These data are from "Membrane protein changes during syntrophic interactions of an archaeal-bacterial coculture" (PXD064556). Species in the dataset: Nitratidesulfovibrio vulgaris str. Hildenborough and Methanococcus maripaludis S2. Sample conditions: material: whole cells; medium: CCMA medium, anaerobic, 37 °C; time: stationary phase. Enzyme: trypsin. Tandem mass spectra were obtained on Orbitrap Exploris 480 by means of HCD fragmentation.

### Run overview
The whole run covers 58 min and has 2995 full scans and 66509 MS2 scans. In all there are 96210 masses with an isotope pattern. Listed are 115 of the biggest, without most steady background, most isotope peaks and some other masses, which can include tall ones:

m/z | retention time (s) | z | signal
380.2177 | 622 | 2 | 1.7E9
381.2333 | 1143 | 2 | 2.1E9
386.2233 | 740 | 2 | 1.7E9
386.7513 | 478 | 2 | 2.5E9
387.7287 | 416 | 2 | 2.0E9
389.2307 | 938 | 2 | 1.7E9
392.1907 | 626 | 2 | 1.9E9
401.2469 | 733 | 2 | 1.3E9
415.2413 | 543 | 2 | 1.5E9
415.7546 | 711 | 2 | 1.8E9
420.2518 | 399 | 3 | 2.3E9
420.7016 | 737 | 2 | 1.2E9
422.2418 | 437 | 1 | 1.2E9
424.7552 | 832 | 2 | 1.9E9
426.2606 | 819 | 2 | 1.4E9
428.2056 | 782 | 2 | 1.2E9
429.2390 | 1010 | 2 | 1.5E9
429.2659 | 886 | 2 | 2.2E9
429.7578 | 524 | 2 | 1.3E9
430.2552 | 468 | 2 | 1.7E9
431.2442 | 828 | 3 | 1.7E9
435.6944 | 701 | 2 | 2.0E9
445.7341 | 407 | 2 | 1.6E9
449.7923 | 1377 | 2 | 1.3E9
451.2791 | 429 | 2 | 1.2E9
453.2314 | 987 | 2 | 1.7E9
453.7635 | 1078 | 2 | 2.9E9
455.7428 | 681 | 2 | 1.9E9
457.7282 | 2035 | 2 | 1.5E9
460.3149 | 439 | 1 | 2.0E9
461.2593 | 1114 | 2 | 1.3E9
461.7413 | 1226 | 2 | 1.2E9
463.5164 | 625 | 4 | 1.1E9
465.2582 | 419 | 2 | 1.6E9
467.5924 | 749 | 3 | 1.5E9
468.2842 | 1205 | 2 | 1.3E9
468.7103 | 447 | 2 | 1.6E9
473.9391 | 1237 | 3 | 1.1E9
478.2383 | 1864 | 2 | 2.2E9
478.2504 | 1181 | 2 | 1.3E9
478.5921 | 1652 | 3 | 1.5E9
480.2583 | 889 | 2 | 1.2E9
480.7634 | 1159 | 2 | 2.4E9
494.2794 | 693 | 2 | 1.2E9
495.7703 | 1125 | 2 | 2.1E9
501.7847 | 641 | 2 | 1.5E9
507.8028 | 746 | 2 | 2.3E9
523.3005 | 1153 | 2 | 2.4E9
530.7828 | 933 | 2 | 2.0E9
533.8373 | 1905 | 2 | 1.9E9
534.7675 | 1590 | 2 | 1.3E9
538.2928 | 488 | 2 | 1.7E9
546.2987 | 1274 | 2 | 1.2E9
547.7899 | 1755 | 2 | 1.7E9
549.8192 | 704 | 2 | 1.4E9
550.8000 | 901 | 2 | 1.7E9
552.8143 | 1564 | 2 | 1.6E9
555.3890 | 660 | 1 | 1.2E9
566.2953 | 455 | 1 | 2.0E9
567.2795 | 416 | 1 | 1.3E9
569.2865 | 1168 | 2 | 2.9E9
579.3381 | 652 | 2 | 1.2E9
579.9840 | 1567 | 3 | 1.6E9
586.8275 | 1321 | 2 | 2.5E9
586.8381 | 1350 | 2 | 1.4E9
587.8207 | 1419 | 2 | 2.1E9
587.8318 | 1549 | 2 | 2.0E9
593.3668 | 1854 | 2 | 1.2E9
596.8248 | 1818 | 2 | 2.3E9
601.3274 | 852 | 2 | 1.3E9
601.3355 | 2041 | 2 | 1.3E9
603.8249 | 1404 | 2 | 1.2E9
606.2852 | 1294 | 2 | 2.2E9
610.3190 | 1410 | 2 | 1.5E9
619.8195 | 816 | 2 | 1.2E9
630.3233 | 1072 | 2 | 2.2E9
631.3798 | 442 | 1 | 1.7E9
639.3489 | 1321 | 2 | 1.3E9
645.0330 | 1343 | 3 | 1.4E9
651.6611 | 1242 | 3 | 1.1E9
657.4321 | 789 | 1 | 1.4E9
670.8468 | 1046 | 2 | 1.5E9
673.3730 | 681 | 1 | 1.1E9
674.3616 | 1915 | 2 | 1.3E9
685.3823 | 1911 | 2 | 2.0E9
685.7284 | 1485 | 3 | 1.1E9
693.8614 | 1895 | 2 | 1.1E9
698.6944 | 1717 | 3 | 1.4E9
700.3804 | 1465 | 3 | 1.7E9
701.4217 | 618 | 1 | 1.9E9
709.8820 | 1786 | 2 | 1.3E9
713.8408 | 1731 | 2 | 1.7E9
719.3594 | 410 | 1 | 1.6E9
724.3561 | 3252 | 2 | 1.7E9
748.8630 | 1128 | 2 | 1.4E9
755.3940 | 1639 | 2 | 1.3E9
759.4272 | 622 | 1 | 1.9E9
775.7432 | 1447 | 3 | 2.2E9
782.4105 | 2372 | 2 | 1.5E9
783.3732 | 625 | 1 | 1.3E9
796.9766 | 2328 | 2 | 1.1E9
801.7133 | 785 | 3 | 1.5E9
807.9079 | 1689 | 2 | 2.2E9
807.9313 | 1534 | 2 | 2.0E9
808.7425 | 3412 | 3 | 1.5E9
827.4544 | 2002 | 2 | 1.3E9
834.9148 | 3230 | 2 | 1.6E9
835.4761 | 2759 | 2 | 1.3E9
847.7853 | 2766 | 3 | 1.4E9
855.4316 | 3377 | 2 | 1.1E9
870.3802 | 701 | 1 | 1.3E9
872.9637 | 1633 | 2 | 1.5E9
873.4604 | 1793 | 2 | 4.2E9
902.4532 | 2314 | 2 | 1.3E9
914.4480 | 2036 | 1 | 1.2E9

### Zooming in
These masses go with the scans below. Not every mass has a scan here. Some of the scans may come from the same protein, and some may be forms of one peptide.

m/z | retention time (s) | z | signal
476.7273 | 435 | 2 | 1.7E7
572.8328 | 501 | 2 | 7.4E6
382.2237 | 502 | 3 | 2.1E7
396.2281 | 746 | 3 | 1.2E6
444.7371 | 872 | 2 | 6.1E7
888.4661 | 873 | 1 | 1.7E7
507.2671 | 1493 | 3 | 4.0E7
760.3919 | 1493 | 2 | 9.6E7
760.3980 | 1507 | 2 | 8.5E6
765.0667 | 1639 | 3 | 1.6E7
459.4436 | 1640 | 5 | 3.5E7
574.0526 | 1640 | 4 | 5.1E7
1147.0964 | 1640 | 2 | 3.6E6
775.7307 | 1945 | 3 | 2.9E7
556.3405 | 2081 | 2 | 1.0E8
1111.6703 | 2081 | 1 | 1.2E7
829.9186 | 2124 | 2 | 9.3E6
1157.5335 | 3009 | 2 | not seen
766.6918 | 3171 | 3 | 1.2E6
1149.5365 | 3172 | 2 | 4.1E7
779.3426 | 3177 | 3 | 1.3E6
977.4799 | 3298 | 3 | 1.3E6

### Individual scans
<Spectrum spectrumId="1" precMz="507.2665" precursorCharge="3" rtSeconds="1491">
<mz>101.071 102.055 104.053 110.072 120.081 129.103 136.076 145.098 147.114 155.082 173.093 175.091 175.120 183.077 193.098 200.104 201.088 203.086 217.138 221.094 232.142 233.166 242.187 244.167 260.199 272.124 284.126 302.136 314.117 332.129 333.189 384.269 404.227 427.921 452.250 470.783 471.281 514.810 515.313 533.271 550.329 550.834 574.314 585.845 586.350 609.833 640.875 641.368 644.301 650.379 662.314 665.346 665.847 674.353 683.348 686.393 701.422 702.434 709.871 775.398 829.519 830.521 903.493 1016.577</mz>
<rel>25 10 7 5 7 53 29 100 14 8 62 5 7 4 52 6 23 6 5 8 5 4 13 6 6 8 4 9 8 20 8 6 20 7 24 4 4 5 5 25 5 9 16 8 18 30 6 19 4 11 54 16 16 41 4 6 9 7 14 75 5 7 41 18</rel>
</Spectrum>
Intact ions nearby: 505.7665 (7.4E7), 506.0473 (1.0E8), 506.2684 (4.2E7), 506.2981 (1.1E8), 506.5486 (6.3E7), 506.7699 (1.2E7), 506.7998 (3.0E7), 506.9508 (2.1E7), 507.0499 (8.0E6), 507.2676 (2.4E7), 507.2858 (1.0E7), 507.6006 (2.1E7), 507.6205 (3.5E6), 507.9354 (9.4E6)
Peak assignments: {"y1": 175.12, "y2": 232.14, "y3": 333.19, "y4": 404.23, "y5": 533.27, "y6": 662.31, "y7": 775.40, "y8": 903.49, "y8^2": 452.25, "y9": 1016.58, "y10^2": 574.31, "y11^2": 609.83, "y12^2": 674.35, "y13^2": 709.87, "b2": 173.09, "b3": 302.14, "y6-H2O": 644.30, "y12-H2O^2": 665.35, "y12-NH3^2": 665.85, "b2-H2O": 155.08, "b3-H2O": 284.13, "a2": 145.10, "int(AM-CO)": 175.09, "int(AE-H2O)": 183.08, "int(AE)": 201.09, "int(AM)": 203.09, "int(LK)": 242.19, "int(AEA)": 272.12, "int(EAM-H2O)": 314.12, "int(EAM)": 332.13, "immonium E": 102.06, "immonium M": 104.05}
Candidate: TAEAMLKIEEATGR
Estimated confidence: 0.99
Next best: -

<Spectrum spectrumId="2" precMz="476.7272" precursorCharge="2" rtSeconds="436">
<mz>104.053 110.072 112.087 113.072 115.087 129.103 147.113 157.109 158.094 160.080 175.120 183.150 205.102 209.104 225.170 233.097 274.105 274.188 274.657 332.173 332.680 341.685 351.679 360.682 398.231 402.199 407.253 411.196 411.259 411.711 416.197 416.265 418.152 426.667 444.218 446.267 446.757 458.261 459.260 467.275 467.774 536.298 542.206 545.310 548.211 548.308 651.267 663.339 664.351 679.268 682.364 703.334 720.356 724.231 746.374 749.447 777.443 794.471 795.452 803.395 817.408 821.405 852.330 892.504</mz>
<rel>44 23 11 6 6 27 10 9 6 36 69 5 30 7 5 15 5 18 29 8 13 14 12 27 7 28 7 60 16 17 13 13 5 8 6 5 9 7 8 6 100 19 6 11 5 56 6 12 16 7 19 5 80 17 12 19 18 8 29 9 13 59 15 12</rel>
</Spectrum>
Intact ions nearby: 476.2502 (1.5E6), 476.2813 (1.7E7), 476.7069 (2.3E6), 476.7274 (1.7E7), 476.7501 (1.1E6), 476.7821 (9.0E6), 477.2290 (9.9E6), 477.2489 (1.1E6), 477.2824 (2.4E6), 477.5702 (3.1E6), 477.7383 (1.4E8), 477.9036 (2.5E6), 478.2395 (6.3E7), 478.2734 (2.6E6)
Peak assignments: {"y1": 175.12, "y2": 274.19, "y4": 548.31, "y4^2": 274.66, "y5": 663.34, "y5^2": 332.17, "y6": 720.36, "y6^2": 360.68, "y7": 821.41, "b2": 233.10, "b5": 542.21, "b6": 679.27, "y1-H2O": 157.11, "y1-NH3": 158.09, "y6-NH3": 703.33, "y6-H2O^2": 351.68, "y7-H2O": 803.40, "y7-H2O^2": 402.20, "a2": 205.10, "a6": 651.27, "int(TGD)": 274.11, "immonium M": 104.05, "immonium H": 110.07, "immonium R-NH3": 112.09}
Candidate: MTGDHHVR
Estimated confidence: 0.99
Next best: -

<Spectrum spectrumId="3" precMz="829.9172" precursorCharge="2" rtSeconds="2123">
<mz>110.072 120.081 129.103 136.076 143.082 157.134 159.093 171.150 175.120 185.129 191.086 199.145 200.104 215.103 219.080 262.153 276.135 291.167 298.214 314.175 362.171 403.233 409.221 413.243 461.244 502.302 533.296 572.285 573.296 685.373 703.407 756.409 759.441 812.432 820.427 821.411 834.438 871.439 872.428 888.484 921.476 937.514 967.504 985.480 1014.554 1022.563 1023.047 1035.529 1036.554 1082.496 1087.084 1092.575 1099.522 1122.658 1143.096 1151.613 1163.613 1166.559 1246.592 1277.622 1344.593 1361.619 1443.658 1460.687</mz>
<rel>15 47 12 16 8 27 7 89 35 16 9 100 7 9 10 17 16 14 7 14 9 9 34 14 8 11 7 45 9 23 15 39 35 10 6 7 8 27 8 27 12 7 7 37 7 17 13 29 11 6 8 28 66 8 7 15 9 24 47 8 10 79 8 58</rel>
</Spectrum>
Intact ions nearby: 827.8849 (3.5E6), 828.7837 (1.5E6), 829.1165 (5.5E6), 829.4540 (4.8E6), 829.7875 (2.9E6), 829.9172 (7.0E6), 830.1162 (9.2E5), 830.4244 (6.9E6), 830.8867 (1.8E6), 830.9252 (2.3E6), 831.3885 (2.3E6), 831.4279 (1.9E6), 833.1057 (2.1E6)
Peak assignments: {"y1": 175.12, "y2": 262.15, "y3": 409.22, "y4": 572.29, "y5": 685.37, "y6": 756.41, "y7": 871.44, "y8": 985.48, "y9": 1099.52, "y10": 1246.59, "y11": 1361.62, "y12": 1460.69, "b2": 199.15, "b3": 298.21, "b4": 413.24, "y9-NH3": 1082.50, "y11-NH3": 1344.59, "y12-NH3": 1443.66, "a2": 171.15, "precursor-NH3^2": 821.41, "int(VD)": 215.10, "int(VDF)": 362.17, "int(VVDF)": 461.24, "immonium F": 120.08, "immonium Y": 136.08}
Candidate: VVVDFNNDALYFSR
Estimated confidence: 0.99
Next best: -
Another precursor seems to contribute: AIEEPLRQIASNAGFEGSIVVER, 3+, precursor 829.11. Ions: b2 185.13, b3 314.18, y3 403.23, y4 502.30, y7 759.44, y8 888.48, b8 937.51, y10 1092.58, y11 1163.61

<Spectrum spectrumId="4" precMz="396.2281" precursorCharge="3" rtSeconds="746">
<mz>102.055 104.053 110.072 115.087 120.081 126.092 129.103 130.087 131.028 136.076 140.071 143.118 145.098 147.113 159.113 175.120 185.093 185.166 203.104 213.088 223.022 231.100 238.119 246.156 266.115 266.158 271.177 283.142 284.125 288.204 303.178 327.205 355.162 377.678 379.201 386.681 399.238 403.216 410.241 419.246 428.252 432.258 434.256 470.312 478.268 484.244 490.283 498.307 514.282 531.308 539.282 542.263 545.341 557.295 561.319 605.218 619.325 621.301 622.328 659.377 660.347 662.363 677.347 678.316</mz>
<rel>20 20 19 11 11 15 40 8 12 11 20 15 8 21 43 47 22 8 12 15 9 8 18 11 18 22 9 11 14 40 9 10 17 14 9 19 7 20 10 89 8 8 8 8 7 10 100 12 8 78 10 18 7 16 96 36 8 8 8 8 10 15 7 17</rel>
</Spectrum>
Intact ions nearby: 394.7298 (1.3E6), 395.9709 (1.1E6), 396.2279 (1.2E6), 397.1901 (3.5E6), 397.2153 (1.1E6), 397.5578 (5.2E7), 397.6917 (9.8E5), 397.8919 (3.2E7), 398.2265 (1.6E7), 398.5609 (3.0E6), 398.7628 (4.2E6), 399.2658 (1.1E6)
Peak assignments: {"y1": 147.11, "y3": 434.26, "y4": 531.31, "y4^2": 266.16, "b3": 327.21, "b4": 428.25, "b5": 557.30, "y1-H2O": 129.10, "y1-NH3": 130.09, "y4-NH3": 514.28, "b4-H2O": 410.24, "b5-H2O": 539.28, "a1": 143.12, "immonium E": 102.06, "immonium M": 104.05, "immonium K(ac)-NH3": 126.09}
Candidate: K(+42.01)GVTEVPMRK
Estimated confidence: 0.90
Next best: (+42.01)-KGVTEVPMRK, 0.05

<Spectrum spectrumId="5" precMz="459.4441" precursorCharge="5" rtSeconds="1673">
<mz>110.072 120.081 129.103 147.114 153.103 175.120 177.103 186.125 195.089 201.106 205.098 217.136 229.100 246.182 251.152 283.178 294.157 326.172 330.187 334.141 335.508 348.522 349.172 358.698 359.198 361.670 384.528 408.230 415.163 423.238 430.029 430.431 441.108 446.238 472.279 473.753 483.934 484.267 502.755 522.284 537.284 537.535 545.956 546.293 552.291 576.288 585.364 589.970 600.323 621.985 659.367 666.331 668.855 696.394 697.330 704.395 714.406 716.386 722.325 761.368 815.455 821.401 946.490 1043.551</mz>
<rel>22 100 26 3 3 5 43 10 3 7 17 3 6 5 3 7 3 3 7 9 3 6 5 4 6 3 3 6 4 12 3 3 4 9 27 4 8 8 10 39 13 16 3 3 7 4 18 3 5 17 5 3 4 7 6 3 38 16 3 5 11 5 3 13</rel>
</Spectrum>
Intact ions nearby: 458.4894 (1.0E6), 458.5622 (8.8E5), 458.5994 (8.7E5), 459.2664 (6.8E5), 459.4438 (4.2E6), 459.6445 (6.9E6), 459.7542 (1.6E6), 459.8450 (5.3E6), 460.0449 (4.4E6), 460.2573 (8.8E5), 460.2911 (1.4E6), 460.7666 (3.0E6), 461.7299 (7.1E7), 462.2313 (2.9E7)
Peak assignments: {"y1": 175.12, "y3": 423.24, "y5": 659.37, "y5^2": 330.19, "y6": 716.39, "y6^2": 358.70, "y7": 815.46, "y7^2": 408.23, "y8": 946.49, "y8^2": 473.75, "y9": 1043.55, "y9^2": 522.28, "y9^3": 348.52, "y11^2": 600.32, "y12^2": 668.86, "y12^3": 446.24, "y13^3": 483.93, "y15^3": 545.96, "y17^3": 621.99, "y20^5": 430.03, "b11^2": 576.29, "b11^3": 384.53, "a2": 217.14, "int(GK)": 186.13, "int(HG)": 195.09, "int(PM-CO)": 201.11, "int(PM)": 229.10, "int(IH)": 251.15, "int(PGK)": 283.18, "int(HGV)": 294.16, "immonium H": 110.07, "immonium F": 120.08, "y13^3 13C": 484.27, "y15^3 13C": 546.29}
Candidate: FPGKPMADIHGVPMVGHVTFR
Estimated confidence: 0.99
Next best: -
Another precursor seems to contribute: GFELPEVK, 2+, precursor 459.75. Ions: y1 147.11, b2 205.10, y2 246.18, b3 334.14, y4 472.28, y5 585.36, y6 714.41

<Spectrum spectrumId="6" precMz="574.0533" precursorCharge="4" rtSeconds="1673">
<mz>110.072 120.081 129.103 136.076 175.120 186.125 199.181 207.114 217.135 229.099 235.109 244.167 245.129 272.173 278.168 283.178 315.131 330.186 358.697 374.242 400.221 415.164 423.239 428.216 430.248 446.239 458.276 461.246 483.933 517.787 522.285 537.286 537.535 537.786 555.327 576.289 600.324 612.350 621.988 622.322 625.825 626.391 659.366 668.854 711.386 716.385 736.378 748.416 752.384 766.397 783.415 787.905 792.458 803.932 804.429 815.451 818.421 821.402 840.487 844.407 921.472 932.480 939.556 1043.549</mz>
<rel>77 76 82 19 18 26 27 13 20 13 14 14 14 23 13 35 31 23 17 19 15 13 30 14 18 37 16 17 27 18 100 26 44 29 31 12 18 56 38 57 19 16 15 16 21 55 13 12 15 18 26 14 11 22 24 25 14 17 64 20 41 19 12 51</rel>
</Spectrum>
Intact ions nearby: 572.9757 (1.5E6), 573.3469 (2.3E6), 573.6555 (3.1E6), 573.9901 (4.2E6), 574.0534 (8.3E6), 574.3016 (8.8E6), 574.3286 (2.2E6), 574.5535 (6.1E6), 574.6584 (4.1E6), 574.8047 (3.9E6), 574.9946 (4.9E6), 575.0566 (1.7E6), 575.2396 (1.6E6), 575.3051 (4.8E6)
The same neutral mass as scan 5, at another charge and at about the same time. The peaks in common include scan 5's y6^2, y7, y9, y11^2, y12^2, y12^3, y13^3 and y17^3.
Peak assignments: {"y1": 175.12, "y3": 423.24, "y5": 659.37, "y5^2": 330.19, "y6": 716.39, "y6^2": 358.70, "y7": 815.45, "y9": 1043.55, "y11^2": 600.32, "y12^2": 668.85, "y12^3": 446.24, "y13^3": 483.93, "y15^2": 818.42, "y17^2": 932.48, "y17^3": 621.99, "y20^4": 537.29, "b2": 245.13, "b4": 430.25, "b8": 844.41, "b11^2": 576.29, "b12^2": 625.83, "b4-NH3^2": 207.11, "a2": 217.14, "int(GK)": 186.13, "int(PGK)": 283.18, "int(PMAD)": 415.16, "immonium H": 110.07, "immonium F": 120.08, "y20^4 13C": 537.54, "y20^4 13C2": 537.79, "y17^3 13C": 622.32}
Candidate: FPGKPMADIHGVPMVGHVTFR
Estimated confidence: 0.99
Next best: -

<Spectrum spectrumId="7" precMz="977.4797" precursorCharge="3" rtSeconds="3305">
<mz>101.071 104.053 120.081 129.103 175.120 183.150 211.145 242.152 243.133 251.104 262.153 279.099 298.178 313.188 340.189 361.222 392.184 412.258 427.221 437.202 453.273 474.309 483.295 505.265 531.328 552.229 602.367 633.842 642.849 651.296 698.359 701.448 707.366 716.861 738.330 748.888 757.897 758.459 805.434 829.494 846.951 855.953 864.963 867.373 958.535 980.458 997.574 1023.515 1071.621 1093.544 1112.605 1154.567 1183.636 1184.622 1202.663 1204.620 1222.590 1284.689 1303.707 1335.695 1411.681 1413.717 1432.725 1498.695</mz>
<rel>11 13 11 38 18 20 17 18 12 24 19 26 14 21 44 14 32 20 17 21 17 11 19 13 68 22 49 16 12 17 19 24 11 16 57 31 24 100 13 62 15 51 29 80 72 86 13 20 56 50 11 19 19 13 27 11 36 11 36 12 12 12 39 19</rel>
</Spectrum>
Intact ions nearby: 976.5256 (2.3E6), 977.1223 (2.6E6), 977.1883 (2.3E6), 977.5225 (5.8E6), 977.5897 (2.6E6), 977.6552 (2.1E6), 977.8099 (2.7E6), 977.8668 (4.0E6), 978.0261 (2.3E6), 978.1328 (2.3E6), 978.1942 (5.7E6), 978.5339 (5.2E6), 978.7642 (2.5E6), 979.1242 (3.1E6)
Peak assignments: {"y1": 175.12, "y3": 437.20, "y4": 552.23, "y5": 651.30, "y6": 738.33, "y7": 867.37, "y8": 980.46, "y9": 1093.54, "y10": 1222.59, "y12": 1432.73, "y12^2": 716.86, "b2": 279.10, "b3": 392.18, "b4": 505.27, "b8": 1023.52, "b9": 1154.57, "b12": 1498.70, "a2": 251.10, "int(SPL)": 298.18, "int(PLE)": 340.19, "int(ESPL)": 427.22, "int(PLEI)": 453.27, "immonium Q": 101.07, "immonium M": 104.05, "immonium F": 120.08}
Candidate: DYLLKFNEMQESPLEIIESVDMMR
Estimated confidence: 0.99
Next best: -
Another precursor seems to contribute: AGLAVAGKDTLDATETLTMLEAGVAGLVSR, 3+, precursor 977.53. Ions: b3 242.15, y2 262.15, b4 313.19, y3 361.22, b5 412.26, y4 474.31, b6 483.30, y5 531.33, y6 602.37, y8 758.46, y9 829.49, y10 958.54, b11 997.57, y11 1071.62, b12 1112.61, b13 1183.64, y12 1202.66, b14 1284.69, y13 1303.71

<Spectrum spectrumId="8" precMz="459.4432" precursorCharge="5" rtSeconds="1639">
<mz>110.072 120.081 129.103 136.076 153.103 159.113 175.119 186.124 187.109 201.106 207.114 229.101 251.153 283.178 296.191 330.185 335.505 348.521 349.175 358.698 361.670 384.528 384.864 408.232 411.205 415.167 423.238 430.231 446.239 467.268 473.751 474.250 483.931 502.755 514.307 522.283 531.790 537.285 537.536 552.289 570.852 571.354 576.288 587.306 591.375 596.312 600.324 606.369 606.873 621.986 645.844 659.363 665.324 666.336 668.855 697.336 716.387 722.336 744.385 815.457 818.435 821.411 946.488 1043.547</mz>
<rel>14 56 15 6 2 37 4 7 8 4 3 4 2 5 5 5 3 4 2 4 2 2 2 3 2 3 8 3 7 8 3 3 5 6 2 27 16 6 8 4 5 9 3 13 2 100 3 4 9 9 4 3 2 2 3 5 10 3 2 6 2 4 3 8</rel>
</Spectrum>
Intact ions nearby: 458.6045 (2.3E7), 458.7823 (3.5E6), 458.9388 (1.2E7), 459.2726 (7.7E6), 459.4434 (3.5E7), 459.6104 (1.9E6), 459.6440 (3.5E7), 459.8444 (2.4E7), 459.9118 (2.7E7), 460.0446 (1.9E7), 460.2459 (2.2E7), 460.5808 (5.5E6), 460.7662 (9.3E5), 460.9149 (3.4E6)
Same neutral mass as scan 6, in a different charge state. Shared peaks include scan 6's y7, y9, y11^2, y12^2, y12^3, y13^3, y15^2 and y17^3.
Peak assignments: {"y1": 175.12, "y3": 423.24, "y5": 659.36, "y5^2": 330.19, "y6": 716.39, "y6^2": 358.70, "y7": 815.46, "y7^2": 408.23, "y8": 946.49, "y8^2": 473.75, "y9": 1043.55, "y9^2": 522.28, "y9^3": 348.52, "y11^2": 600.32, "y12^2": 668.86, "y12^3": 446.24, "y13^3": 483.93, "y15^2": 818.44, "y17^3": 621.99, "b11^2": 576.29, "b11^3": 384.53, "b4-NH3^2": 207.11, "int(PGK)": 283.18, "int(PMAD)": 415.17, "immonium H": 110.07, "immonium F": 120.08, "b11^3 13C": 384.86, "y8^2 13C": 474.25}
Candidate: FPGKPMADIHGVPMVGHVTFR
Estimated confidence: 0.99
Next best: -

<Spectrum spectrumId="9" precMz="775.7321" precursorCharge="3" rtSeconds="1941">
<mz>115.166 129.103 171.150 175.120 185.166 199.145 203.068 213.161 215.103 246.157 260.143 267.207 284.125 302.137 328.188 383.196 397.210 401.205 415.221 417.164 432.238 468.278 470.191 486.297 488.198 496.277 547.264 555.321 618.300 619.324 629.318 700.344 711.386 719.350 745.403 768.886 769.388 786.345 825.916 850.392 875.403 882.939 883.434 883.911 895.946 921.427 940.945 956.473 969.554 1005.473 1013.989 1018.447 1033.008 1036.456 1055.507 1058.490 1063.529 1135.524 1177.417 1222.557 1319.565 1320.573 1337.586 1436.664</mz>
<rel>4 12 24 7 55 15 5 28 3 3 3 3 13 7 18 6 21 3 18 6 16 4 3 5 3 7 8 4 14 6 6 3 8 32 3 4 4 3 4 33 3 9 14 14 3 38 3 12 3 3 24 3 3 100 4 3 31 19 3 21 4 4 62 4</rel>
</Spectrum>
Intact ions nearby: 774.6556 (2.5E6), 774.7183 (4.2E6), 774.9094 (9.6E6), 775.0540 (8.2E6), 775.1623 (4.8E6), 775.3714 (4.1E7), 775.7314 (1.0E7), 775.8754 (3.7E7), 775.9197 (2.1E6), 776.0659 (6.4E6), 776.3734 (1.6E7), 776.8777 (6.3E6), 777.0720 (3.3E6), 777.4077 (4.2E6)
Peak assignments: {"y1": 175.12, "y5": 555.32, "y10^2": 619.32, "y12^2": 711.39, "y13^2": 768.89, "y14^2": 825.92, "y15^2": 882.94, "y16^2": 956.47, "y17^2": 1013.99, "y18^2": 1063.53, "b2": 199.15, "y17-NH3^2": 1005.47, "a2": 171.15, "precursor-H2O^3": 769.39, "y15^2 13C": 883.43}
Candidate: VVVDFNNDALYFSREPVPSR with an M+1 precursor
Estimated confidence: 0.99
Next best: -

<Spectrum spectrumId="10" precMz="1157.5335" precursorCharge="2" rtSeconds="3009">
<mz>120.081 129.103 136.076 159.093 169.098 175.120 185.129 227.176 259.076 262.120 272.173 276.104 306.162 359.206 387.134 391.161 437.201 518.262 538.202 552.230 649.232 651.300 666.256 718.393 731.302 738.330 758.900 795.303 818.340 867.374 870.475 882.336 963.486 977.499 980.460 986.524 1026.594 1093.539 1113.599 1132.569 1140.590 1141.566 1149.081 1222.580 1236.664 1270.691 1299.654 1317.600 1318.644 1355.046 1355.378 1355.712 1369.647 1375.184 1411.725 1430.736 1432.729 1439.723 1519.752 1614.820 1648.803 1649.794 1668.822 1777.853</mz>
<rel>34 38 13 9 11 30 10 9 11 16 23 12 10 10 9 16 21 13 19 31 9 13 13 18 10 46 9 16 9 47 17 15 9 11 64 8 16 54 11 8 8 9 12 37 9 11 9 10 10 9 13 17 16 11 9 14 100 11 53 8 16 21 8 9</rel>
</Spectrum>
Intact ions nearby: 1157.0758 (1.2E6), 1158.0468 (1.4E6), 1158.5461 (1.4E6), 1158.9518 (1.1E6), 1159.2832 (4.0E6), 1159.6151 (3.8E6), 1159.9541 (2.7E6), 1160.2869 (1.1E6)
Compared with scan 7, the neutral mass is about 616.36 Da lighter. Shared peaks include that scan's y4, y5, y6, y7, y8, y9, y10 and y12. Moved by the same mass: scan 7's b9 to 538.20 (b4 here), b12 to 882.34 (b7 here).
Peak assignments: {"y1": 175.12, "y2": 306.16, "y3": 437.20, "y4": 552.23, "y5": 651.30, "y6": 738.33, "y7": 867.37, "y8": 980.46, "y9": 1093.54, "y10": 1222.58, "y12": 1432.73, "y13": 1519.75, "y14": 1648.80, "b2": 262.12, "b3": 391.16, "b4": 538.20, "b5": 666.26, "b6": 795.30, "b7": 882.34, "y11-NH3": 1318.64, "b5-NH3": 649.23, "b6-CH4SO": 731.30, "b7-CH4SO": 818.34, "int(II)": 227.18, "int(M(+15.99)Q)": 276.10, "immonium F": 120.08, "y14 13C": 1649.79}
Candidate: FNEM(+15.99)QESPLEIIESVDMMR
Estimated confidence: 0.99
Next best: -

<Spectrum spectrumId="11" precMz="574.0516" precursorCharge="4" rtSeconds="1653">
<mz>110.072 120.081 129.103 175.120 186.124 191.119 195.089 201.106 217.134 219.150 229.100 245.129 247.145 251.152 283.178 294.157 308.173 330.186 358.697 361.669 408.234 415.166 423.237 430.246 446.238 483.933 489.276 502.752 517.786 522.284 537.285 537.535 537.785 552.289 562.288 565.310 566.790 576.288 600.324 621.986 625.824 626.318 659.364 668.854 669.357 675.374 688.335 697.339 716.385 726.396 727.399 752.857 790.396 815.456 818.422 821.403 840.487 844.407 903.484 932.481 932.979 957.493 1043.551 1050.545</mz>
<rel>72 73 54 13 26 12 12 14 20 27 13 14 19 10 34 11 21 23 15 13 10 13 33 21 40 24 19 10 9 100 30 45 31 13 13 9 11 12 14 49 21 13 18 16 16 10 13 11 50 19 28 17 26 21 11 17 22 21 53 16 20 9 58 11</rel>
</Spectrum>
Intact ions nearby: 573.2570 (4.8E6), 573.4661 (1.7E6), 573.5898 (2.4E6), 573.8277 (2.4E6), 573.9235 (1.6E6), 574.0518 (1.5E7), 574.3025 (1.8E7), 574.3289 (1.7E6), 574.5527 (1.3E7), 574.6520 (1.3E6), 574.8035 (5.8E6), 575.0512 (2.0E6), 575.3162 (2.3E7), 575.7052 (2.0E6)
Same neutral mass as scan 8, in a different charge state and at about the same time. Recurring here: that scan's y9, y9^2, y11^2, y12^2, y12^3, y13^3, y15^2 and y17^3.
Peak assignments: {"y1": 175.12, "y3": 423.24, "y5": 659.36, "y5^2": 330.19, "y6": 716.39, "y6^2": 358.70, "y7": 815.46, "y7^2": 408.23, "y9": 1043.55, "y9^2": 522.28, "y11^2": 600.32, "y12^2": 668.85, "y12^3": 446.24, "y13^3": 483.93, "y15^2": 818.42, "y17^2": 932.48, "y17^3": 621.99, "y20^4": 537.29, "b2": 245.13, "b4": 430.25, "b8": 844.41, "b9": 957.49, "b11^2": 576.29, "b12^2": 625.82, "a2": 217.13, "int(GK)": 186.12, "int(HG)": 195.09, "int(PM-CO)": 201.11, "int(PM)": 229.10, "int(IH)": 251.15, "int(PGK)": 283.18, "int(HGV)": 294.16, "int(IHG)": 308.17, "int(PMAD)": 415.17, "immonium H": 110.07, "immonium F": 120.08, "y20^4 13C": 537.54, "y20^4 13C2": 537.79, "y12^2 13C": 669.36, "y17^2 13C": 932.98}
Candidate: FPGKPMADIHGVPMVGHVTFR
Estimated confidence: 0.99
Next best: -

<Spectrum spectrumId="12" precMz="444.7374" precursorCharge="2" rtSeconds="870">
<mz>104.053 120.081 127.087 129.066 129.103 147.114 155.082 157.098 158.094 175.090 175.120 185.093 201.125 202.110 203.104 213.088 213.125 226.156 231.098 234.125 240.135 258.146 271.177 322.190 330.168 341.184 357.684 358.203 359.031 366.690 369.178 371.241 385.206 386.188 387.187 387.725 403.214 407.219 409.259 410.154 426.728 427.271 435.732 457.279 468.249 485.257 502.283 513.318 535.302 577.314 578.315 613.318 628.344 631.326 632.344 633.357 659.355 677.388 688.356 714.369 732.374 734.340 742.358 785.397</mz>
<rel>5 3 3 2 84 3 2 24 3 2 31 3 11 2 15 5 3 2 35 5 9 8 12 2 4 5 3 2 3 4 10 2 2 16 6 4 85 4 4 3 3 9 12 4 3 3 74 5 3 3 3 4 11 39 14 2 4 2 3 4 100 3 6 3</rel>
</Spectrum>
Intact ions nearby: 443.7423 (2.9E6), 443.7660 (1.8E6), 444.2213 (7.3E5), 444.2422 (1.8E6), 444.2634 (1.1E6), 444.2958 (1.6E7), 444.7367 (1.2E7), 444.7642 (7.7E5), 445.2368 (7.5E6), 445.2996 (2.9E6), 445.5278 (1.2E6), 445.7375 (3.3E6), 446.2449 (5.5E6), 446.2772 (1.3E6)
Peak assignments: {"y1": 175.12, "y3": 403.21, "y4": 502.28, "y5": 631.33, "y6": 732.37, "y6^2": 366.69, "b2": 157.10, "b3": 258.15, "b4": 387.19, "y1-NH3": 158.09, "y3-H2O": 385.21, "y3-NH3": 386.19, "y4-NH3": 485.26, "y5-H2O": 613.32, "y6-H2O": 714.37, "y6-H2O^2": 357.68, "y7-H2O^2": 407.22, "b3-H2O": 240.14, "b4-H2O": 369.18, "b5-H2O": 468.25, "a2": 129.10, "precursor-H2O^2": 435.73, "int(VT)": 201.13, "int(TE-CO)": 203.10, "int(TE-H2O)": 213.09, "int(TE)": 231.10, "int(VTE)": 330.17, "immonium M": 104.05}
Candidate: GVTEVPMR
Estimated confidence: 0.99
Next best: -

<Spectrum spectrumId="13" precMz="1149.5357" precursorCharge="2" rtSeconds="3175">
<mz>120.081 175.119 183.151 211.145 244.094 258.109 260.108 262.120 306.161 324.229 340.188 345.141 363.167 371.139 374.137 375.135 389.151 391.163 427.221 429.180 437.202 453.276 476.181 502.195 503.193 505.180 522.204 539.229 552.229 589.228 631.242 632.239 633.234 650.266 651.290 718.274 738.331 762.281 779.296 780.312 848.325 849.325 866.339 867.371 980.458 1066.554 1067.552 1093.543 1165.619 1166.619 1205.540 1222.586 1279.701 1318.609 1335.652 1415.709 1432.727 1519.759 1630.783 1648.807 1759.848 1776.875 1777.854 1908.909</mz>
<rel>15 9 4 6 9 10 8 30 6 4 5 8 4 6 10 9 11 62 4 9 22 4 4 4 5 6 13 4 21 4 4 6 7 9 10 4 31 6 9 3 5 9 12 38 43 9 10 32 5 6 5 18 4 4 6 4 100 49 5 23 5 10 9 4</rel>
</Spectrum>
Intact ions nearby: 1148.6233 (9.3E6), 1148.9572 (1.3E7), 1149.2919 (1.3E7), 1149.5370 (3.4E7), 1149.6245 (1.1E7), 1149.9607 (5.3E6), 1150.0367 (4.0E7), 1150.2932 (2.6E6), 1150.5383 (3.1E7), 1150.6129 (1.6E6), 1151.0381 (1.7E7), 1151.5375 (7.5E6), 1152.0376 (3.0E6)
Compared with scan 10, this peptide measures about 16.00 Da lighter. Shared peaks include scan 10's y6, y7, y8, y9, y10, y12, y13 and y14. Shifted by that mass: scan 10's b4 to 522.20, b5 to 650.27, b7 to 866.34.
Peak assignments: {"y1": 175.12, "y2": 306.16, "y3": 437.20, "y4": 552.23, "y6": 738.33, "y7": 867.37, "y8": 980.46, "y9": 1093.54, "y10": 1222.59, "y12": 1432.73, "y13": 1519.76, "y14": 1648.81, "y15": 1776.88, "b2": 262.12, "b3": 391.16, "b4": 522.20, "b5": 650.27, "b7": 866.34, "b11": 1318.61, "y12-NH3": 1415.71, "y14-H2O": 1630.78, "y15-NH3": 1759.85, "b3-NH3": 374.14, "b4-NH3": 505.18, "b5-NH3": 633.23, "b6-NH3": 762.28, "b7-H2O": 848.33, "a3": 363.17, "int(PL-CO)": 183.15, "int(PL)": 211.15, "int(NE)": 244.09, "int(QE)": 258.11, "int(MQ)": 260.11, "int(PLE)": 340.19, "int(QES)": 345.14, "int(EMQ-H2O)": 371.14, "int(NEM)": 375.14, "int(EMQ)": 389.15, "int(ESPL)": 427.22, "int(PLEI)": 453.28, "int(MQES)": 476.18, "int(NEMQ)": 503.19, "immonium F": 120.08}
Candidate: FNEMQESPLEIIESVDMMR
Estimated confidence: 0.99
Next best: -

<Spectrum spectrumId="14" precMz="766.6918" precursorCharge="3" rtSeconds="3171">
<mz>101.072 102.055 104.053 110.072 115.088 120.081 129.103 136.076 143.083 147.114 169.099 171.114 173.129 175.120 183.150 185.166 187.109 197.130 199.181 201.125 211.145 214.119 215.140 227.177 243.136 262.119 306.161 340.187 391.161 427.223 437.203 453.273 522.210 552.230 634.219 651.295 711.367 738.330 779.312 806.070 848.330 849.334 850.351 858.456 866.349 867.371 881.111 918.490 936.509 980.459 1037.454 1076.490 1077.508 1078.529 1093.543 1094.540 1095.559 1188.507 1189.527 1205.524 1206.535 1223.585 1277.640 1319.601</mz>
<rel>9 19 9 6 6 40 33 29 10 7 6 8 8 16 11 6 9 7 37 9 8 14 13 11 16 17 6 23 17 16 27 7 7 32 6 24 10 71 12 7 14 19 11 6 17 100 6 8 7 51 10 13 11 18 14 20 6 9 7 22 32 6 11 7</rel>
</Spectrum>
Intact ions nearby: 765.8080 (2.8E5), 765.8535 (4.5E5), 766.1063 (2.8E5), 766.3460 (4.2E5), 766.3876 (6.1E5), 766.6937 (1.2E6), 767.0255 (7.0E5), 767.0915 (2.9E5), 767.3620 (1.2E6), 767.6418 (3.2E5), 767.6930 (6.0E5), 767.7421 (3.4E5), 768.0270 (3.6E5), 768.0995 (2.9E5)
The same neutral mass as scan 13, at another charge and at about the same time. Shared peaks include scan 13's y1, y2, y3, y4, y6, y7, y8 and y9.
Peak assignments: {"y1": 175.12, "y2": 306.16, "y3": 437.20, "y4": 552.23, "y5": 651.30, "y6": 738.33, "y7": 867.37, "y8": 980.46, "y9": 1093.54, "b2": 262.12, "b3": 391.16, "b4": 522.21, "b6": 779.31, "b7": 866.35, "b9": 1076.49, "b10": 1205.52, "y7-NH3": 850.35, "b7-H2O": 848.33, "b10-NH3": 1188.51, "int(SV-H2O)": 169.10, "int(PL-CO)": 183.15, "int(SV)": 187.11, "int(II-CO)": 199.18, "int(PL)": 211.15, "int(LE-CO)": 215.14, "int(II)": 227.18, "int(LE)": 243.14, "int(PLE)": 340.19, "int(ESPL)": 427.22, "int(PLEI)": 453.27, "immonium Q": 101.07, "immonium E": 102.06, "immonium M": 104.05, "immonium F": 120.08, "b10 13C": 1206.54}
Candidate: FNEMQESPLEIIESVDMMR
Estimated confidence: 0.99
Next best: -

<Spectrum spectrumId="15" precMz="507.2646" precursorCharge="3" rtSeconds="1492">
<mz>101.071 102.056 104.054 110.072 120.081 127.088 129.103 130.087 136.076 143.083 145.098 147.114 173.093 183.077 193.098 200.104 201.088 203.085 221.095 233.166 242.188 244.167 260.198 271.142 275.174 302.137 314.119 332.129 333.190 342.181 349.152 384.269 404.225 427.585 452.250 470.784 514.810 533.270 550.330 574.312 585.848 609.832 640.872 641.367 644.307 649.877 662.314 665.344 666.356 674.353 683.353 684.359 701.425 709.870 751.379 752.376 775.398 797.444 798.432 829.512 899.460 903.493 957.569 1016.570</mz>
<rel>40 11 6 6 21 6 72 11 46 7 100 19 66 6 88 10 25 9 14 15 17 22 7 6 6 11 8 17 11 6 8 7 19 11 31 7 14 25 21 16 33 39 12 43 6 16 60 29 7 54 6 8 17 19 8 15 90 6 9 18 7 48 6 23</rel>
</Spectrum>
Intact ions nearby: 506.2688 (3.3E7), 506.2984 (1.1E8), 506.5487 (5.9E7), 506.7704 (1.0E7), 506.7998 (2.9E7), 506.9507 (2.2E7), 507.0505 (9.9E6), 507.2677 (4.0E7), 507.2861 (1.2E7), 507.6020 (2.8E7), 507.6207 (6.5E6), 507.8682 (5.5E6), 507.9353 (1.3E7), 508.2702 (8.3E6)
Same precursor as scan 1 and at about the same time. Recurring here: scan 1's y7, y8, y8^2, y9, y10^2, y11^2, y12^2 and y13^2.
Peak assignments: {"y3": 333.19, "y4": 404.23, "y5": 533.27, "y6": 662.31, "y7": 775.40, "y8": 903.49, "y8^2": 452.25, "y9": 1016.57, "y10^2": 574.31, "y11^2": 609.83, "y12^2": 674.35, "y13^2": 709.87, "b2": 173.09, "b3": 302.14, "y6-H2O": 644.31, "y12-H2O^2": 665.34, "a2": 145.10, "int(AE-H2O)": 183.08, "int(AE)": 201.09, "int(AM)": 203.09, "int(LK)": 242.19, "int(EAM-H2O)": 314.12, "int(EAM)": 332.13, "immonium E": 102.06, "immonium M": 104.05}
Candidate: TAEAMLKIEEATGR
Estimated confidence: 0.99
Next best: -

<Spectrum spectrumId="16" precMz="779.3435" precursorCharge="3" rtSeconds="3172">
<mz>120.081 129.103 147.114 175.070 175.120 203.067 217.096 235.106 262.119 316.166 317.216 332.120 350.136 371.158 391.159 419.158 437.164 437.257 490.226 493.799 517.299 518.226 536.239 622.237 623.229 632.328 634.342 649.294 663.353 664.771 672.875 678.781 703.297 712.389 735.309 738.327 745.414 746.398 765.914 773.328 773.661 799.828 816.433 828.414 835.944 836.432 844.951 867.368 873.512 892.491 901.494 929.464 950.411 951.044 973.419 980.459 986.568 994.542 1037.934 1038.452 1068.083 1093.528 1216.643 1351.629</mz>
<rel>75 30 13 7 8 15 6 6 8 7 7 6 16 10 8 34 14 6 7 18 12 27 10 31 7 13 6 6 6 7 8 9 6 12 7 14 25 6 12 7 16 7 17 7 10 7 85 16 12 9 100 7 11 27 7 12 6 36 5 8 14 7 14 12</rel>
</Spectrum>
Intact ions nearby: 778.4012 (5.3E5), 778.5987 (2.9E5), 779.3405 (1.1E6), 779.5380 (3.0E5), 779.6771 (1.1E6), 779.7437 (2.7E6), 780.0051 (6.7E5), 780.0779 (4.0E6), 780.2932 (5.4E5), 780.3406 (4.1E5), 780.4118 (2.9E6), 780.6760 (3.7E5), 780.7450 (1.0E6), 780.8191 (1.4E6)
Peak assignments: {"y1": 175.12, "y6": 738.33, "y7": 867.37, "y8": 980.46, "y9": 1093.53, "y16^2": 973.42, "y17^2": 1037.93, "b2": 262.12, "b3": 391.16, "precursor-H2O^3": 773.33, "precursor-NH3^3": 773.66, "immonium F": 120.08}
Candidate: FNEMQESPLEIIESVDMMR with a potassium ion in place of a proton (+37.956 Da); the site is not settled
Estimated confidence: 0.40
Next best: another sequence or form, 0.60

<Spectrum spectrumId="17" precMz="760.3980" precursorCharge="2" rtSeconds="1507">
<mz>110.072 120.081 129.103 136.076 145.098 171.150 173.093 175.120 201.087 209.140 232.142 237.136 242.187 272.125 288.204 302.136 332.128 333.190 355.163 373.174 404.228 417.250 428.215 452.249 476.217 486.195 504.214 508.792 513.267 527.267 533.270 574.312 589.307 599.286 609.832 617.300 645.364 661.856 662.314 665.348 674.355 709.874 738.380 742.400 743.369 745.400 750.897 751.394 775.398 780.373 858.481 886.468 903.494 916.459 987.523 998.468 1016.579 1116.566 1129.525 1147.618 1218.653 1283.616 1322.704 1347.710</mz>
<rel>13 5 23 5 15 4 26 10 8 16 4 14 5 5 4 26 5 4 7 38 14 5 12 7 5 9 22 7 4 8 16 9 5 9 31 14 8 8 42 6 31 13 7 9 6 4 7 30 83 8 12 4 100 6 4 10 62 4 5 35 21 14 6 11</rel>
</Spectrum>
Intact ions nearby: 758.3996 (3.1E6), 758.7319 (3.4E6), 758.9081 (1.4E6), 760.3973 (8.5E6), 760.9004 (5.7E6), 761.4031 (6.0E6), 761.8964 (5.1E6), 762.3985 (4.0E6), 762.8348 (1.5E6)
The same neutral mass as scan 1, in a different charge state and at about the same time. Recurring here: scan 1's y7, y8, y8^2, y9, y10^2, y11^2, y12^2 and y13^2.
Peak assignments: {"y1": 175.12, "y2": 232.14, "y3": 333.19, "y4": 404.23, "y5": 533.27, "y6": 662.31, "y7": 775.40, "y8": 903.49, "y8^2": 452.25, "y9": 1016.58, "y9^2": 508.79, "y10": 1147.62, "y10^2": 574.31, "y11": 1218.65, "y11^2": 609.83, "y12": 1347.71, "y12^2": 674.36, "y13^2": 709.87, "b2": 173.09, "b3": 302.14, "b4": 373.17, "b5": 504.21, "b6": 617.30, "b7": 745.40, "b8": 858.48, "b9": 987.52, "b10": 1116.57, "y8-NH3": 886.47, "y12-H2O^2": 665.35, "b4-H2O": 355.16, "b6-H2O": 599.29, "a2": 145.10, "a5": 476.22, "a6": 589.31, "precursor-H2O^2": 751.39, "int(AE)": 201.09, "int(LK)": 242.19, "int(AEA)": 272.13, "int(EAM)": 332.13}
Candidate: TAEAMLKIEEATGR
Estimated confidence: 0.99
Next best: -

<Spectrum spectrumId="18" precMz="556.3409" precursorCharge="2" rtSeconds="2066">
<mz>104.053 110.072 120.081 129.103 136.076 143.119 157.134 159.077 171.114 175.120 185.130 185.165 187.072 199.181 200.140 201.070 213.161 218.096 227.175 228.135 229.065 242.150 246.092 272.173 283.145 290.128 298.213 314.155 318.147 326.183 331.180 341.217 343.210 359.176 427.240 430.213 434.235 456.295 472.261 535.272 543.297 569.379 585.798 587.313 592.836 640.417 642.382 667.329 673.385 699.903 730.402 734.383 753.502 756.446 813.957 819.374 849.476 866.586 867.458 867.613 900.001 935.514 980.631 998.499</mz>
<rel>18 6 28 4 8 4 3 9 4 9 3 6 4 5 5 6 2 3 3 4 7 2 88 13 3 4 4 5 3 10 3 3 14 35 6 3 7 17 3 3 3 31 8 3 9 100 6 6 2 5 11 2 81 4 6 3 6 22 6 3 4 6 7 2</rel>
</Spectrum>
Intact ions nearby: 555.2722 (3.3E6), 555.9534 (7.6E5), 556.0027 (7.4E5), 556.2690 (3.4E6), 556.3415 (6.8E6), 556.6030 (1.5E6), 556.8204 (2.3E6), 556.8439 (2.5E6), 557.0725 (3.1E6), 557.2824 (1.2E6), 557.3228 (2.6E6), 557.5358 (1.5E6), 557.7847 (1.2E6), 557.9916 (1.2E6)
Peak assignments: {"y1": 175.12, "y3": 343.21, "y4": 456.30, "y5": 569.38, "y6": 640.42, "y7": 753.50, "y8": 866.59, "y9": 980.63, "b2": 246.09, "b3": 359.18, "b4": 472.26, "b5": 543.30, "y3-NH3": 326.18, "b2-NH3": 229.07, "a2": 218.10, "a3": 331.18, "int(IA-CO)": 157.13, "int(IA)": 185.13, "int(II-CO)": 199.18, "int(NI-CO)": 200.14, "int(II)": 227.18, "int(NI)": 228.14, "int(IIA)": 298.21, "int(NII)": 341.22, "immonium M": 104.05}
Candidate: MNIIAIIPAR
Estimated confidence: 0.99
Next best: -
Another precursor seems to contribute: DAFYTAMHGAWLQR, 3+, precursor 556.27. Ions: b2 187.07, y5 673.39, y6 730.40, y7 867.46, y8 998.50

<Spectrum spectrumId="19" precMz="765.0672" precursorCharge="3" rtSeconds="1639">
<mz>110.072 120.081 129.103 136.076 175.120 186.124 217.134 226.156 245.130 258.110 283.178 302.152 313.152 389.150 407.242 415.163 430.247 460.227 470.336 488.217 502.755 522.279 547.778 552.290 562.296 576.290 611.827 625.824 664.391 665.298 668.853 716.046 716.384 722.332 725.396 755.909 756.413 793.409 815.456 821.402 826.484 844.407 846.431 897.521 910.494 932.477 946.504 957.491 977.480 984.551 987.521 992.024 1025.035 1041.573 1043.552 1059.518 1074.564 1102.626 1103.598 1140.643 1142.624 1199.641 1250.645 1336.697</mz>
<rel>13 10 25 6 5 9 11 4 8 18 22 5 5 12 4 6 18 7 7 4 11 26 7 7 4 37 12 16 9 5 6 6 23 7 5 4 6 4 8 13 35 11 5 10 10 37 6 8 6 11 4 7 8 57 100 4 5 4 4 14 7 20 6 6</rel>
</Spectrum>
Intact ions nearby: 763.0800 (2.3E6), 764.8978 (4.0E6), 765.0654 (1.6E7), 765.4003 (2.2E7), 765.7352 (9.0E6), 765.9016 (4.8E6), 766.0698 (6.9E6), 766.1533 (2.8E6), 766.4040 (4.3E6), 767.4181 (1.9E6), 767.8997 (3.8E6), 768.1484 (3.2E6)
Same neutral mass as scan 8, in a different charge state and at about the same time. Shared peaks include that scan's b11^2, y1, y6, y7, y8, y9, y9^2 and y12^2.
Peak assignments: {"y1": 175.12, "y6": 716.38, "y7": 815.46, "y8": 946.50, "y9": 1043.55, "y9^2": 522.28, "y10": 1142.62, "y11": 1199.64, "y12": 1336.70, "y12^2": 668.85, "y13^2": 725.40, "y17^2": 932.48, "y19^2": 1025.04, "y20^3": 716.05, "b2": 245.13, "b3": 302.15, "b4": 430.25, "b8": 844.41, "b9": 957.49, "b10^2": 547.78, "b11^2": 576.29, "b12": 1250.65, "b12^2": 625.82, "y18-H2O^2": 987.52, "a2": 217.13, "int(GK)": 186.12, "int(KP)": 226.16, "int(PGK)": 283.18, "int(IHGV)": 407.24, "int(PMAD)": 415.16, "immonium H": 110.07, "immonium F": 120.08}
Candidate: FPGKPMADIHGVPMVGHVTFR
Estimated confidence: 0.99
Next best: -

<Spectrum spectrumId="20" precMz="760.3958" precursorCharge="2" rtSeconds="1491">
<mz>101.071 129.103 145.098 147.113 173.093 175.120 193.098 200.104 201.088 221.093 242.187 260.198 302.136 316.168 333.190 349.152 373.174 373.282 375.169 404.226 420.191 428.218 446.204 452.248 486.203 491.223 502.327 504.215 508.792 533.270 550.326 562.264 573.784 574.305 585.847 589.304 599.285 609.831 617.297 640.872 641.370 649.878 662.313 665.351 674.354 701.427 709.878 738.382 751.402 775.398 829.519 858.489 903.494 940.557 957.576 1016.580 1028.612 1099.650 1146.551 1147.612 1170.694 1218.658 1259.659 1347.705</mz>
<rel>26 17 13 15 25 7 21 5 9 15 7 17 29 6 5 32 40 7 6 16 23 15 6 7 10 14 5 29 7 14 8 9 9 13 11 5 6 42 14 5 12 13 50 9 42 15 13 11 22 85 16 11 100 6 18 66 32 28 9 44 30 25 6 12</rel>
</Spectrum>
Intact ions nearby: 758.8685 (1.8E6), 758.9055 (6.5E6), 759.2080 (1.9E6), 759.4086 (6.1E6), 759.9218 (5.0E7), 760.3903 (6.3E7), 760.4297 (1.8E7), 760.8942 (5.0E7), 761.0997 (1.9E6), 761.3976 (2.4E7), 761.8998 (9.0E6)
Same neutral mass as scan 1, in a different charge state and at about the same time. The peaks in common include that scan's y6, y7, y8, y8^2, y9, y11^2, y12^2 and y13^2.
Peak assignments: {"y1": 175.12, "y3": 333.19, "y4": 404.23, "y5": 533.27, "y6": 662.31, "y7": 775.40, "y8": 903.49, "y8^2": 452.25, "y9": 1016.58, "y9^2": 508.79, "y10": 1147.61, "y11": 1218.66, "y11^2": 609.83, "y12": 1347.71, "y12^2": 674.35, "y13^2": 709.88, "b2": 173.09, "b3": 302.14, "b4": 373.17, "b5": 504.22, "b6": 617.30, "y12-H2O^2": 665.35, "b5-H2O": 486.20, "b6-H2O": 599.29, "a2": 145.10, "a6": 589.30, "int(AE)": 201.09, "int(LK)": 242.19, "int(AML)": 316.17}
Candidate: TAEAMLKIEEATGR
Estimated confidence: 0.99
Next best: -
Another precursor seems to contribute: GYQAAAQKAQELLK, 2+, precursor 759.92. Ions: y1 147.11, b2 221.09, y2 260.20, b3 349.15, y3 373.28, b4 420.19, y4 502.33, b6 562.26, y6 701.43, y7 829.52, y8 957.58, y9 1028.61, y10 1099.65, y11 1170.69

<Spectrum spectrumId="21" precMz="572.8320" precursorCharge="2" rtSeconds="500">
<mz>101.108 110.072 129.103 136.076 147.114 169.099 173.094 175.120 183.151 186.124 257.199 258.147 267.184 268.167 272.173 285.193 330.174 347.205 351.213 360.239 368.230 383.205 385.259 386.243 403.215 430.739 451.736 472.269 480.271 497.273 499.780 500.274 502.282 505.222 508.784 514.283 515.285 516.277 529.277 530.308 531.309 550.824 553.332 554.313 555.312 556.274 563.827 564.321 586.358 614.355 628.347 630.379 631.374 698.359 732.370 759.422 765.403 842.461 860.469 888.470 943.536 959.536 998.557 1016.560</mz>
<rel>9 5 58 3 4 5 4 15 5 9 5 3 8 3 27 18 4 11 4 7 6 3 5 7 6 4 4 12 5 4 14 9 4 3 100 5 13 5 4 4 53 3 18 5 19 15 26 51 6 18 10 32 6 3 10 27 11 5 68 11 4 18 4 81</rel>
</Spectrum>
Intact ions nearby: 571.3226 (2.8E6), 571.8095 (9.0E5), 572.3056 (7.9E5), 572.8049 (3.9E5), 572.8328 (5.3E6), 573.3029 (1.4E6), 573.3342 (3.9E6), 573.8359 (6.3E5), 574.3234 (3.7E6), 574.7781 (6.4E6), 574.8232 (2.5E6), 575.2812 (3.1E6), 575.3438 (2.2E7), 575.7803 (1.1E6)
Relative to scan 4, the neutral mass is about 42.01 Da lighter. Shared peaks include scan 4's y1 and y4. Moved by the same mass: scan 4's b3 to 285.19, b4 to 386.24, b5 to 515.29.
Peak assignments: {"y1": 147.11, "y4": 531.31, "y5": 630.38, "y6": 759.42, "y7": 860.47, "y7^2": 430.74, "y8": 959.54, "y8^2": 480.27, "y9": 1016.56, "y9^2": 508.78, "b2": 186.12, "b3": 285.19, "b4": 386.24, "b5": 515.29, "b5^2": 258.15, "b6": 614.36, "b9": 998.56, "b9^2": 499.78, "y1-H2O": 129.10, "y4-NH3": 514.28, "y7-H2O": 842.46, "y9-NH3^2": 500.27, "b2-NH3": 169.10, "b3-H2O": 267.18, "b3-NH3": 268.17, "b4-H2O": 368.23, "b5-H2O": 497.27, "b7-H2O^2": 347.21, "a1": 101.11, "a3": 257.20, "a6": 586.36, "precursor-H2O^2": 563.83, "precursor-NH3^2": 564.32}
Candidate: KGVTEVPMRK
Estimated confidence: 0.99
Next best: -

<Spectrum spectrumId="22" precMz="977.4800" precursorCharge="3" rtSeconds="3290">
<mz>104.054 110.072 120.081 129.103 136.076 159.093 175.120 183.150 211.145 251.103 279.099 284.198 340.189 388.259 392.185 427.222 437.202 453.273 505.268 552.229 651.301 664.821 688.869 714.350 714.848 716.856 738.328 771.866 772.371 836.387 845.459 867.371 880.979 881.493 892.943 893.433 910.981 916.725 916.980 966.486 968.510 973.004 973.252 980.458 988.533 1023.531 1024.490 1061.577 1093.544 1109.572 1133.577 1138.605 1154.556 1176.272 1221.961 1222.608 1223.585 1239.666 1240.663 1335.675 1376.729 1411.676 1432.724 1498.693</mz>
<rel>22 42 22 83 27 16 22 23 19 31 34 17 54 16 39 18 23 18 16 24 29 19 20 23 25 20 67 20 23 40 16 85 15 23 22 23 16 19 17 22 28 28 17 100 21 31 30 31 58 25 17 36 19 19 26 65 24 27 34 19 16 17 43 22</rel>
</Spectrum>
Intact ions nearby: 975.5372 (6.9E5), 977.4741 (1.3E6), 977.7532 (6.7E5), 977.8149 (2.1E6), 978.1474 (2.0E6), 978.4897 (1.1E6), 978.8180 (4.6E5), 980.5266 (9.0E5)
Same precursor as scan 7 and at about the same time. The peaks in common include that scan's y4, y5, y6, y7, y8, y9, y12 and y12^2.
Peak assignments: {"y1": 175.12, "y3": 437.20, "y4": 552.23, "y5": 651.30, "y6": 738.33, "y7": 867.37, "y8": 980.46, "y9": 1093.54, "y11": 1335.68, "y12": 1432.72, "y12^2": 716.86, "b2": 279.10, "b3": 392.19, "b4": 505.27, "b8": 1023.53, "b9": 1154.56, "b11": 1411.68, "b12": 1498.69, "a2": 251.10, "int(PL-CO)": 183.15, "int(PL)": 211.15, "int(PLE)": 340.19, "int(ESPL)": 427.22, "int(PLEI)": 453.27, "immonium M": 104.05, "immonium F": 120.08, "immonium Y": 136.08}
Candidate: DYLLKFNEMQESPLEIIESVDMMR
Estimated confidence: 0.99
Next best: -
Another precursor seems to contribute: DKHEFERVESAVDEIFDVALSLHGTLSGEHGIGLAK, 4+, precursor 977.25. Ions: y4 388.26, y9 881.49, y13 1239.67, y14 1376.73

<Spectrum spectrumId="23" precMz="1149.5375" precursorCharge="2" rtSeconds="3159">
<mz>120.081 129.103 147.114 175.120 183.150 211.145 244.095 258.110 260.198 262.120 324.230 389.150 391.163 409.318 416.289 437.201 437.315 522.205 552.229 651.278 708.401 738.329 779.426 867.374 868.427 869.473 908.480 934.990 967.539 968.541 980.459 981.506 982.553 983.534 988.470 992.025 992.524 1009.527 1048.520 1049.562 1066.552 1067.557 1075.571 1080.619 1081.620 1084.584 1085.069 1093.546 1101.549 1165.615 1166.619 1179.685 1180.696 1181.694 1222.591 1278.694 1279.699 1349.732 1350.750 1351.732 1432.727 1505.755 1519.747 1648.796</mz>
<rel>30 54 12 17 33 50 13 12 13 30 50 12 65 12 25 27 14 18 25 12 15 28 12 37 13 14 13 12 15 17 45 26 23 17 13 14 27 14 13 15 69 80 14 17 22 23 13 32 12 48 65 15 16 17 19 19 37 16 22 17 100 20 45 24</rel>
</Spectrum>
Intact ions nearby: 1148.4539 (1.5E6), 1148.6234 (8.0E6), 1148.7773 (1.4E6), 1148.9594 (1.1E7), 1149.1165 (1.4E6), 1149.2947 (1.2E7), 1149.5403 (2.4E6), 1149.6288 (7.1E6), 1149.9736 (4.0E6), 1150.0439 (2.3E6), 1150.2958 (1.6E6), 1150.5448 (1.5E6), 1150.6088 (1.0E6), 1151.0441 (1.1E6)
The same precursor as scan 13 and at about the same time. The peaks in common include scan 13's y6, y7, y8, y9, y10, y12, y13 and y14.
Peak assignments: {"y1": 175.12, "y3": 437.20, "y4": 552.23, "y6": 738.33, "y7": 867.37, "y8": 980.46, "y9": 1093.55, "y10": 1222.59, "y12": 1432.73, "y13": 1519.75, "y14": 1648.80, "b2": 262.12, "b3": 391.16, "b4": 522.21, "int(EMQ)": 389.15, "immonium F": 120.08}
Candidate: FNEMQESPLEIIESVDMMR
Estimated confidence: 0.99
Next best: -
Another precursor seems to contribute: IPLLGQEMVVVKLDTDDDLAIVGTEAYEGVIK, 3+, precursor 1148.62. Ions: y1 147.11, b2 211.15, y2 260.20, b3 324.23, y4 416.29, b4 437.32, y8 908.48, y9 1009.53, y10 1066.55, b10 1080.62, y11 1165.62, b11 1179.69, y12 1278.69, y13 1349.73

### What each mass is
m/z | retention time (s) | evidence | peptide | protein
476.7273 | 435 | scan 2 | MTGDHHVR | 3-deoxy-D-manno-octulosonate cytidylyltransferase (Q72F73)
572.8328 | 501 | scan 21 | KGVTEVPMRK | 3-deoxy-D-manno-octulosonate cytidylyltransferase (Q72F73)
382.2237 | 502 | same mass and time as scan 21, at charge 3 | KGVTEVPMRK | 3-deoxy-D-manno-octulosonate cytidylyltransferase (Q72F73)
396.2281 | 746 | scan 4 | K(+42.01)GVTEVPMRK (site uncertain) | 3-deoxy-D-manno-octulosonate cytidylyltransferase (Q72F73)
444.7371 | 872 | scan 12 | GVTEVPMR | 3-deoxy-D-manno-octulosonate cytidylyltransferase (Q72F73)
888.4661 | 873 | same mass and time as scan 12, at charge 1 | GVTEVPMR | 3-deoxy-D-manno-octulosonate cytidylyltransferase (Q72F73)
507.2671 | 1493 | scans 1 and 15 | TAEAMLKIEEATGR | 3-deoxy-D-manno-octulosonate cytidylyltransferase (Q72F73)
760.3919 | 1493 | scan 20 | TAEAMLKIEEATGR | 3-deoxy-D-manno-octulosonate cytidylyltransferase (Q72F73)
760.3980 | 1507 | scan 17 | TAEAMLKIEEATGR | 3-deoxy-D-manno-octulosonate cytidylyltransferase (Q72F73)
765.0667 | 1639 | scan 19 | FPGKPMADIHGVPMVGHVTFR | 3-deoxy-D-manno-octulosonate cytidylyltransferase (Q72F73)
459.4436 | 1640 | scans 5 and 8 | FPGKPMADIHGVPMVGHVTFR | 3-deoxy-D-manno-octulosonate cytidylyltransferase (Q72F73)
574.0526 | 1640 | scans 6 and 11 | FPGKPMADIHGVPMVGHVTFR | 3-deoxy-D-manno-octulosonate cytidylyltransferase (Q72F73)
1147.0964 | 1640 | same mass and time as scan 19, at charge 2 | FPGKPMADIHGVPMVGHVTFR | 3-deoxy-D-manno-octulosonate cytidylyltransferase (Q72F73)
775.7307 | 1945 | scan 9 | VVVDFNNDALYFSREPVPSR with an M+1 precursor | 3-deoxy-D-manno-octulosonate cytidylyltransferase (Q72F73)
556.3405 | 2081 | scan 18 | MNIIAIIPAR | 3-deoxy-D-manno-octulosonate cytidylyltransferase (Q72F73)
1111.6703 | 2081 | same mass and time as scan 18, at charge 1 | MNIIAIIPAR | 3-deoxy-D-manno-octulosonate cytidylyltransferase (Q72F73)
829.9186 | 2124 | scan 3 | VVVDFNNDALYFSR | 3-deoxy-D-manno-octulosonate cytidylyltransferase (Q72F73)
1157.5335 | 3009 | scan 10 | FNEM(+15.99)QESPLEIIESVDMMR | 3-deoxy-D-manno-octulosonate cytidylyltransferase (Q72F73)
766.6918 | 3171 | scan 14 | FNEMQESPLEIIESVDMMR | 3-deoxy-D-manno-octulosonate cytidylyltransferase (Q72F73)
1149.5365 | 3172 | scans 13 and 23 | FNEMQESPLEIIESVDMMR | 3-deoxy-D-manno-octulosonate cytidylyltransferase (Q72F73)
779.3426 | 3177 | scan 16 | FNEMQESPLEIIESVDMMR with a potassium ion in place of a proton (+37.956 Da); the site is not settled (only a guess) | 3-deoxy-D-manno-octulosonate cytidylyltransferase (Q72F73), if the peptide is right
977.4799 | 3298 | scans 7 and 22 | DYLLKFNEMQESPLEIIESVDMMR | 3-deoxy-D-manno-octulosonate cytidylyltransferase (Q72F73)

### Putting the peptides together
- Scans 1, 2, 3, 4, 5, 6, 7, 8, 9, 10, 11, 12, 13, 14, 15, 17, 18, 19, 20, 21, 22 and 23: 10 peptides of 3-deoxy-D-manno-octulosonate cytidylyltransferase (DVU_0341, Q72F73, Nitratidesulfovibrio vulgaris). These scans cover residues 1-10, 16-36, 68-75, 80-93, 149-168, 170-179 and 189-212 of its 256 residues. Scan 16 may belong here too.